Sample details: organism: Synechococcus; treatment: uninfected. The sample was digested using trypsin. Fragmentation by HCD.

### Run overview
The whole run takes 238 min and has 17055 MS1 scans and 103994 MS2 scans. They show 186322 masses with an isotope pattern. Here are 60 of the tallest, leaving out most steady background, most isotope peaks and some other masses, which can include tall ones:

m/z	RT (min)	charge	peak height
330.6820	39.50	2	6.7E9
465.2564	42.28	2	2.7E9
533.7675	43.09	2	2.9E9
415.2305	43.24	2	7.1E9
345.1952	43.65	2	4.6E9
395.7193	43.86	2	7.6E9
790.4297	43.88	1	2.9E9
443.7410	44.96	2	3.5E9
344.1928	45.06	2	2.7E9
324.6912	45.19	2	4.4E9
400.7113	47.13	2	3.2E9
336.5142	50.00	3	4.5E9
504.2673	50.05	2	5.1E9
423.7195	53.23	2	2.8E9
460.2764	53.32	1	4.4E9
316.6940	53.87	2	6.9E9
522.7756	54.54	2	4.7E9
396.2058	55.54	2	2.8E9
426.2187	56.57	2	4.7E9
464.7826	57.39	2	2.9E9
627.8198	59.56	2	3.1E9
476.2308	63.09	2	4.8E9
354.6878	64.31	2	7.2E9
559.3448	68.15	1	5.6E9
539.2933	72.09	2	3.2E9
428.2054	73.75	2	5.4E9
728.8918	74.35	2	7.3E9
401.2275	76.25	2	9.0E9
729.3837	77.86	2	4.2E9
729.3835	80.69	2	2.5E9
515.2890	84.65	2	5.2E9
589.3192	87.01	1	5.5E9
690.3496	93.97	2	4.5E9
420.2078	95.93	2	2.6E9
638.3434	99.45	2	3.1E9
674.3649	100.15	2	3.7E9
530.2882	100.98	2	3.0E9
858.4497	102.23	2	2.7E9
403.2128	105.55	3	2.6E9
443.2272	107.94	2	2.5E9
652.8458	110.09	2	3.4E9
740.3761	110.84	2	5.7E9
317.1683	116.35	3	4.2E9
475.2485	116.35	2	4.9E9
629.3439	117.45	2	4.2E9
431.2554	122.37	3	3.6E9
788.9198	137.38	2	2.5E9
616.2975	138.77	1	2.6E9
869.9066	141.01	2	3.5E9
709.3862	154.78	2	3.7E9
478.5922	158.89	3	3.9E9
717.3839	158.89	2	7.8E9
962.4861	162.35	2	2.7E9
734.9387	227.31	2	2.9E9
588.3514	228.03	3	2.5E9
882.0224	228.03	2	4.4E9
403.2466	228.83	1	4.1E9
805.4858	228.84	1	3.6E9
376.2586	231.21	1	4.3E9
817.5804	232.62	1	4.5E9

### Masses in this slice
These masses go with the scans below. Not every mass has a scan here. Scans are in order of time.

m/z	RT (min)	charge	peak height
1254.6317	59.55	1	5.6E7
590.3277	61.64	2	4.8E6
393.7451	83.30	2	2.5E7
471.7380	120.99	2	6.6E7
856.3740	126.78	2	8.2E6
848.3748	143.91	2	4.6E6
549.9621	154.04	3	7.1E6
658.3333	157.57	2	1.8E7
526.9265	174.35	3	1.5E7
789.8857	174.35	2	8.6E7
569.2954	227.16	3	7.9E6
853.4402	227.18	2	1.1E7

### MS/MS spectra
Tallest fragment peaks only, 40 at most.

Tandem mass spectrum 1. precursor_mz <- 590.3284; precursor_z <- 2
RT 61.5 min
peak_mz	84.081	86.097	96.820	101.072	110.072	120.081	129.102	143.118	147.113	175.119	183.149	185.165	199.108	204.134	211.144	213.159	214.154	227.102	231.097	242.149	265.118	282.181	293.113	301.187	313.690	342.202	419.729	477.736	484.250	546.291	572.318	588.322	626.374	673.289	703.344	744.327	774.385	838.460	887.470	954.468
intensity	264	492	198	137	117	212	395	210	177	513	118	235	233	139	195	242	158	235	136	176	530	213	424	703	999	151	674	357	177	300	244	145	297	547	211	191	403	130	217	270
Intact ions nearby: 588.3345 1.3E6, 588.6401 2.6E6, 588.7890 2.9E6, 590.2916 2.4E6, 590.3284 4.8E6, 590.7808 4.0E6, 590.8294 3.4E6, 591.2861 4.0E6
Candidate: LVEPDPTRPR
Probability correct: 90%
Next best: none in contention
Annotation: 175.119 = y1; 626.374 = y5; 313.690 = y5(2+); 838.460 = y7; 419.729 = y7(2+); 484.250 = y8(2+); 213.159 = b2; 342.202 = b3; 185.165 = a2; 86.097 = Imm-L/I

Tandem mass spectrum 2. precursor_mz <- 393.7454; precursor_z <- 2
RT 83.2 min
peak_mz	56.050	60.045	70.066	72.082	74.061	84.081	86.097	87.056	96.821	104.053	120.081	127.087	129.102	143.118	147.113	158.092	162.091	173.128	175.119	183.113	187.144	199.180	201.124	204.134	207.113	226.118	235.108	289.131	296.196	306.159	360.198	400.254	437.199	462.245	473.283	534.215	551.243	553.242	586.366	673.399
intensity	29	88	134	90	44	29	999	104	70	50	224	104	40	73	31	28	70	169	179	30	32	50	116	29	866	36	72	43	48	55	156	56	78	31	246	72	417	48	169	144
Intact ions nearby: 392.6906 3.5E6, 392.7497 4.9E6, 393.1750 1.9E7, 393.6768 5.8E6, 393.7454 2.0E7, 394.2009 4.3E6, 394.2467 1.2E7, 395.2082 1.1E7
Candidate: LSIIQGR
Probability correct: 99%
Next best: none in contention
Annotation: 175.119 = y1; 360.198 = y3; 473.283 = y4; 586.366 = y5; 673.399 = y6; 201.124 = b2; 158.092 = y1-NH3; 183.113 = b2-H2O; 296.196 = b3-H2O; 173.128 = a2; 60.045 = Imm-S; 86.097 = Imm-L/I

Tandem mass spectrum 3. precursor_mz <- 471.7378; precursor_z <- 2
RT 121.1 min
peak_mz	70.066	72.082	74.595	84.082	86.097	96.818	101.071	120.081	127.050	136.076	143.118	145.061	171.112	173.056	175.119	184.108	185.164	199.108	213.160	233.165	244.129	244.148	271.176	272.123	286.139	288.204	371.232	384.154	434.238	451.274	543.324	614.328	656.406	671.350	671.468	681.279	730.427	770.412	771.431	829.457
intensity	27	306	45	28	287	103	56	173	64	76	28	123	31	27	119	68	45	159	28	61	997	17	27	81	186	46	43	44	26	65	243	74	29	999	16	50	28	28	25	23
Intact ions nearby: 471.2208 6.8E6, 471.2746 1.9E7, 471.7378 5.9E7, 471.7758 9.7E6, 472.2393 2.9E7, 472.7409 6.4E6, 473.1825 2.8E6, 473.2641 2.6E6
Candidate: (cam)-DVGYYLR
Probability correct: 80%
Next best: D(cam)VGYYLR, 10%
Too few site-determining ions to place the modification firmly.
Annotation, taking the likeliest candidate: 175.119 = y1; 288.204 = y2; 451.274 = y3; 614.328 = y4; 671.350 = y5; 770.412 = y6; 173.056 = b1; 272.123 = b2; 271.176 = y2-NH3; 434.238 = y3-NH3; 145.061 = a1; 244.129 = a2; 384.154 = internal GYY; 72.082 = Imm-V; 86.097 = Imm-L/I; 136.076 = Imm-Y

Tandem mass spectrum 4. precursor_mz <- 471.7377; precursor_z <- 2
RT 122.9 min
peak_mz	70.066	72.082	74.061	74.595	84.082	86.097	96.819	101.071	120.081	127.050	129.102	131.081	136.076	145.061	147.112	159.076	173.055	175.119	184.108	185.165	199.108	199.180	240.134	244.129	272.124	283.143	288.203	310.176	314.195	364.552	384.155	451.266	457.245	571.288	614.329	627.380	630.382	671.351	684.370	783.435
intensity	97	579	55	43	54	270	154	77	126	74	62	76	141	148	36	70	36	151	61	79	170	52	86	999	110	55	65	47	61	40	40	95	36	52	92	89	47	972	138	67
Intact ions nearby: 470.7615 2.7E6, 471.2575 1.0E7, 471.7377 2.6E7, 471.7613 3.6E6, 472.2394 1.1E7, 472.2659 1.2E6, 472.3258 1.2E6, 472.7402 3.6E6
Candidate: (cam)-DVGYYLR
Probability correct: 70%
Next best: D(cam)VGYYLR, 15%
Too few site-determining ions to place the modification firmly.
Annotation, taking the likeliest candidate: 175.119 = y1; 288.203 = y2; 451.266 = y3; 614.329 = y4; 671.351 = y5; 173.055 = b1; 272.124 = b2; 145.061 = a1; 244.129 = a2; 384.155 = internal GYY; 72.082 = Imm-V; 86.097 = Imm-L/I; 136.076 = Imm-Y

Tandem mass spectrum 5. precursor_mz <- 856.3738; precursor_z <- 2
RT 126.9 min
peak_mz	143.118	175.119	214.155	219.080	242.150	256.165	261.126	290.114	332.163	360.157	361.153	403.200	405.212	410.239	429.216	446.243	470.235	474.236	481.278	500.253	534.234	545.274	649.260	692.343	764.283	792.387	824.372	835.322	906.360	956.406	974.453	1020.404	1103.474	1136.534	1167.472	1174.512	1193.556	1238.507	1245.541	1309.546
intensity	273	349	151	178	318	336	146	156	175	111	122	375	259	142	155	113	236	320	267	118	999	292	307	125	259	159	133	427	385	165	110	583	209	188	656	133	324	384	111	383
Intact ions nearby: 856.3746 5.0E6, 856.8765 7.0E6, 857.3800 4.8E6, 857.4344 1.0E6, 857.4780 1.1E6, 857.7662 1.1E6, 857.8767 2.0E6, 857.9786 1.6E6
Candidate: AALM(ox)AAFNAADDPM(ox)DR
Probability correct: 99%
Next best: none in contention
Annotation: 175.119 = y1; 534.234 = y4; 649.260 = y5; 764.283 = y6; 835.322 = y7; 906.360 = y8; 1020.404 = y9; 1167.472 = y10; 1238.507 = y11; 1309.546 = y12; 256.165 = b3; 403.200 = b4; 474.236 = b5; 545.274 = b6; 692.343 = b7; 470.235 = y4-CH4SO; 956.406 = y9-CH4SO; 1103.474 = y10-CH4SO; 1174.512 = y11-CH4SO; 1245.541 = y12-CH4SO; 410.239 = b5-CH4SO; 481.278 = b6-CH4SO; 446.243 = a5; 824.372 = precursor-CH4SO(2+); 219.080 = internal M(ox)A; 261.126 = internal LM(ox); 290.114 = internal M(ox)AA; 332.163 = internal ALM(ox)

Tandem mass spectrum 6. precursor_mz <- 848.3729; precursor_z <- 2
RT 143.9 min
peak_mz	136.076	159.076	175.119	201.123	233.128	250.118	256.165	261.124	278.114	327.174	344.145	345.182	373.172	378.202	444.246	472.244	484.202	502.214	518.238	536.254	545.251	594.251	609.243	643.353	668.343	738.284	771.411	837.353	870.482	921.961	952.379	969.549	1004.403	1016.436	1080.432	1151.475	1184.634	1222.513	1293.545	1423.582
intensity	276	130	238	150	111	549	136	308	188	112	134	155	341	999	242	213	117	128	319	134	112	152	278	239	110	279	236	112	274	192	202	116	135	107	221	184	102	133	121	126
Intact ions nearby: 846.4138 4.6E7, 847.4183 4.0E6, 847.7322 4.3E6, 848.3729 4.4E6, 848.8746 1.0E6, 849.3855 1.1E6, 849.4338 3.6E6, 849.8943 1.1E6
Compared with scan 5, this peptide measures about 16.00 Da lighter. Shared peaks include that scan's b3 and y1. Shifted by that mass: scan 5's y4 to 518.238, y9 to 1004.403, y10 to 1151.475, y11 to 1222.513, y12 to 1293.545.
Candidate: AALM(ox)AAFNAADDPMDR
Probability correct: 90%
Next best: none in contention
Annotation: 175.119 = y1; 518.238 = y4; 1004.403 = y9; 1151.475 = y10; 1222.513 = y11; 1293.545 = y12; 256.165 = b3

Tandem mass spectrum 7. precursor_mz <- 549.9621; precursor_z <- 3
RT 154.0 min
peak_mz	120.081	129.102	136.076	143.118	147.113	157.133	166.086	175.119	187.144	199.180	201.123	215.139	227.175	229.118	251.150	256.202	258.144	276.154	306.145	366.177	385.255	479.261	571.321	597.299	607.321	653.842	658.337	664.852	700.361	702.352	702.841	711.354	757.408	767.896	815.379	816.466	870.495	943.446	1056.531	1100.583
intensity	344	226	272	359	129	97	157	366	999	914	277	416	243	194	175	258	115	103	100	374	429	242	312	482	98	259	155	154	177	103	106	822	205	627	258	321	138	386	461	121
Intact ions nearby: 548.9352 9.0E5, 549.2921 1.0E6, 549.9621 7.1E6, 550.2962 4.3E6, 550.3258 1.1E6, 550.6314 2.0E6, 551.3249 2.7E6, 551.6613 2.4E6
Candidate: LLDLHLQDEGEPLR
Probability correct: 99%
Next best: none in contention
Annotation: 175.119 = y1; 385.255 = y3; 571.321 = y5; 700.361 = y6; 943.446 = y8; 1056.531 = y9; 597.299 = y10(2+); 653.842 = y11(2+); 711.354 = y12(2+); 767.896 = y13(2+); 227.175 = b2; 702.352 = y12-H2O(2+); 702.841 = y12-NH3(2+); 816.466 = b7-NH3; 199.180 = a2; 201.123 = internal LD-CO; 229.118 = internal LD; 251.150 = internal LH; 366.177 = internal DLH; 479.261 = internal LDLH

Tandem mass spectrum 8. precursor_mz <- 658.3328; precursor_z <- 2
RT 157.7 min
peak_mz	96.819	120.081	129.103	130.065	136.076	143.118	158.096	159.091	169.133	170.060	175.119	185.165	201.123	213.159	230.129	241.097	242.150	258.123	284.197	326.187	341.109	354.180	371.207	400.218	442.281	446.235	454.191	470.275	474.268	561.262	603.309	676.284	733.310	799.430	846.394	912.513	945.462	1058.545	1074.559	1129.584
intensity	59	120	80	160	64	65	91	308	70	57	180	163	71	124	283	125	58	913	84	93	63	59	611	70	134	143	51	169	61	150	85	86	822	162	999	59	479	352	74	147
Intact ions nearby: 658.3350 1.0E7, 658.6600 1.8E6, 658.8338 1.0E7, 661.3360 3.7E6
Candidate: WALVLGDDEAAR
Probability correct: 99%
Next best: none in contention
Annotation: 175.119 = y1; 446.235 = y4; 561.262 = y5; 676.284 = y6; 733.310 = y7; 846.394 = y8; 945.462 = y9; 1058.545 = y10; 1129.584 = y11; 258.123 = b2; 371.207 = b3; 470.275 = b4; 230.129 = a2; 442.281 = a4; 185.165 = internal LV-CO; 213.159 = internal LV; 284.197 = internal ALV; 159.091 = Imm-W

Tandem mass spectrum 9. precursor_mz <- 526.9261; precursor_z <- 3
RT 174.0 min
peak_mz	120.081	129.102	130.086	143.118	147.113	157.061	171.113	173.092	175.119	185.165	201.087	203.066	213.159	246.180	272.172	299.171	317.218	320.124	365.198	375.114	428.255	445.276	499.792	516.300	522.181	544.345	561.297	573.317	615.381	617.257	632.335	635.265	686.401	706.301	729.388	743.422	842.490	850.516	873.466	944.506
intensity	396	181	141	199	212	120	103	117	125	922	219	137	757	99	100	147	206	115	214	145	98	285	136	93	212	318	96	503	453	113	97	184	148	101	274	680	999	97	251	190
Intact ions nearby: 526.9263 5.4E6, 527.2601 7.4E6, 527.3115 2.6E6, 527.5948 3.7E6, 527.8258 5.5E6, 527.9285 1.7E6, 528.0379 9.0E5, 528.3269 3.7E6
Candidate: SDGDFLAEEAVQAVK
Probability correct: 99%
Next best: none in contention
Annotation: 147.113 = y1; 246.180 = y2; 317.218 = y3; 445.276 = y4; 544.345 = y5; 615.381 = y6; 873.466 = y8; 944.506 = y9; 203.066 = b2; 375.114 = b4; 522.181 = b5; 635.265 = b6; 706.301 = b7; 129.102 = y1-H2O; 130.086 = y1-NH3; 617.257 = b6-H2O; 299.171 = internal AVQ; 320.124 = internal GDF; 120.081 = Imm-F
Probably mixed in: LVVGLGMLPR, 2+, precursor 527.83. Ions: 175.119 = y1; 213.159 = b2; 272.172 = y2; 573.317 = y5; 686.401 = y6; 743.422 = y7; 842.490 = y8

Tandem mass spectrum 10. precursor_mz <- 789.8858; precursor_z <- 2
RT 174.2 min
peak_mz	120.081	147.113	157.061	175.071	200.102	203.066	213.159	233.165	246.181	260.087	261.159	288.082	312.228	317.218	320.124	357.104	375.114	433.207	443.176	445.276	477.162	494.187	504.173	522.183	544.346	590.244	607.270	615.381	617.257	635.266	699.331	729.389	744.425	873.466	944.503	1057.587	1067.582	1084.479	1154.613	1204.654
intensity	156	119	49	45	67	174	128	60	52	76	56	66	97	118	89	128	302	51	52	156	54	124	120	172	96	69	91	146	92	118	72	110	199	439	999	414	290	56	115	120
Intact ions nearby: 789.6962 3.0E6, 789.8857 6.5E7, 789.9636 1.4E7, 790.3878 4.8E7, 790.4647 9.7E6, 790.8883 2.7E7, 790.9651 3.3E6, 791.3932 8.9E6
The same neutral mass as scan 9, in a different charge state and at about the same time. Recurring here: scan 9's y1, y2, y3, y4, y5, y6, y8 and y9.
Candidate: SDGDFLAEEAVQAVK
Probability correct: 99%
Next best: none in contention
Annotation: 147.113 = y1; 246.181 = y2; 317.218 = y3; 445.276 = y4; 544.346 = y5; 615.381 = y6; 744.425 = y7; 873.466 = y8; 944.503 = y9; 1057.587 = y10; 1204.654 = y11; 203.066 = b2; 260.087 = b3; 375.114 = b4; 522.183 = b5; 635.266 = b6; 357.104 = b4-H2O; 504.173 = b5-H2O; 617.257 = b6-H2O; 175.071 = a2; 494.187 = a5; 607.270 = a6; 200.102 = internal QA; 233.165 = internal FL-CO; 261.159 = internal FL; 288.082 = internal DGD; 320.124 = internal GDF; 433.207 = internal GDFL; 120.081 = Imm-F
Probably mixed in: VLVLSPAGLPAGTLDR, 2+, precursor 789.96. Ions: 213.159 = b2; 312.228 = b3; 729.389 = y7; 1067.582 = y11; 1154.613 = y12

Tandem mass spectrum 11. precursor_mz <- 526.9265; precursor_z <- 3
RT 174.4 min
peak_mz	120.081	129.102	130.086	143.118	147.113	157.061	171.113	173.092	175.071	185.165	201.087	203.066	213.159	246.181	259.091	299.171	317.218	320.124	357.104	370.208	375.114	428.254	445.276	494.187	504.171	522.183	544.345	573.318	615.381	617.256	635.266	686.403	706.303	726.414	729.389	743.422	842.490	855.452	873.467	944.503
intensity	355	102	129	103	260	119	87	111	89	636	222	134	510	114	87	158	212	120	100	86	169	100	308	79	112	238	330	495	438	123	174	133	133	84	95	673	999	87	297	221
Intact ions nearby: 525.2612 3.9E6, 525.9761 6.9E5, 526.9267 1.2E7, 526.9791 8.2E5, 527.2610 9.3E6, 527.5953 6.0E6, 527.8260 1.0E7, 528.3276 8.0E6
The same neutral mass as scan 10, at another charge and at about the same time. Shared peaks include that scan's y1, y2, y3, y4, y5, y6, y8 and y9.
Candidate: SDGDFLAEEAVQAVK
Probability correct: 99%
Next best: none in contention
Annotation: 147.113 = y1; 246.181 = y2; 317.218 = y3; 445.276 = y4; 544.345 = y5; 615.381 = y6; 873.467 = y8; 944.503 = y9; 203.066 = b2; 375.114 = b4; 522.183 = b5; 635.266 = b6; 706.303 = b7; 129.102 = y1-H2O; 130.086 = y1-NH3; 428.254 = y4-NH3; 726.414 = y7-H2O; 855.452 = y8-H2O; 357.104 = b4-H2O; 504.171 = b5-H2O; 617.256 = b6-H2O; 175.071 = a2; 494.187 = a5; 143.118 = internal AV-CO; 171.113 = internal AV; 173.092 = internal AE-CO; 201.087 = internal AE; 259.091 = internal EE; 299.171 = internal AVQ; 320.124 = internal GDF; 370.208 = internal AVQA; 120.081 = Imm-F
Probably mixed in: LVVGLGMLPR, 2+, precursor 527.83. Ions: 213.159 = b2; 573.318 = y5; 686.403 = y6; 743.422 = y7; 842.490 = y8

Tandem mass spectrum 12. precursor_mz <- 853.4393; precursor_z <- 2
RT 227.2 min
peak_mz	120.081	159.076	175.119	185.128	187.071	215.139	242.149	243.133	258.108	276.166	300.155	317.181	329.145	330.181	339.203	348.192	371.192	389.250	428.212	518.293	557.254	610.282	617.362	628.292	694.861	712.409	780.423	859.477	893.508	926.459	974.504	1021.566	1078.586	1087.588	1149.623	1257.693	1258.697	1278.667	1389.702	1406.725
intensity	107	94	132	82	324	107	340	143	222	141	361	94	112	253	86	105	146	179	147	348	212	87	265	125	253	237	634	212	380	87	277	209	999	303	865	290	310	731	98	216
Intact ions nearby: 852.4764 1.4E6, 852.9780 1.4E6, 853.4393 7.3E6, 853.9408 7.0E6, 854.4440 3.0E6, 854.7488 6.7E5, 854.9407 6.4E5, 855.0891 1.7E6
Candidate: DALQEAGQIYVELTR
Probability correct: 99%
Next best: none in contention
Annotation: 175.119 = y1; 276.166 = y2; 389.250 = y3; 518.293 = y4; 617.362 = y5; 780.423 = y6; 893.508 = y7; 1021.566 = y8; 1078.586 = y9; 1149.623 = y10; 1278.667 = y11; 1406.725 = y12; 187.071 = b2; 300.155 = b3; 428.212 = b4; 557.254 = b5; 628.292 = b6; 926.459 = b9; 1389.702 = y12-NH3; 694.861 = y12-H2O(2+); 610.282 = b6-H2O; 159.076 = a2; 185.128 = internal AL; 215.139 = internal LT; 242.149 = internal LQ; 243.133 = internal EL; 258.108 = internal QE; 329.145 = internal QEA; 371.192 = internal LQE

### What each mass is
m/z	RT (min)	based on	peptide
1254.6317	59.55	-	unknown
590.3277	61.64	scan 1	LVEPDPTRPR
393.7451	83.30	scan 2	LSIIQGR
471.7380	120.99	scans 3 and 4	(cam)-DVGYYLR (site uncertain)
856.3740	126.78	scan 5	AALM(ox)AAFNAADDPM(ox)DR
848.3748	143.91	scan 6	AALM(ox)AAFNAADDPMDR
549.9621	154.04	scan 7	LLDLHLQDEGEPLR
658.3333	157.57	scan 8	WALVLGDDEAAR
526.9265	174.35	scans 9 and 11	SDGDFLAEEAVQAVK
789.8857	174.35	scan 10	SDGDFLAEEAVQAVK
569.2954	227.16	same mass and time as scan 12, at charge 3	DALQEAGQIYVELTR
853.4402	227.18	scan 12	DALQEAGQIYVELTR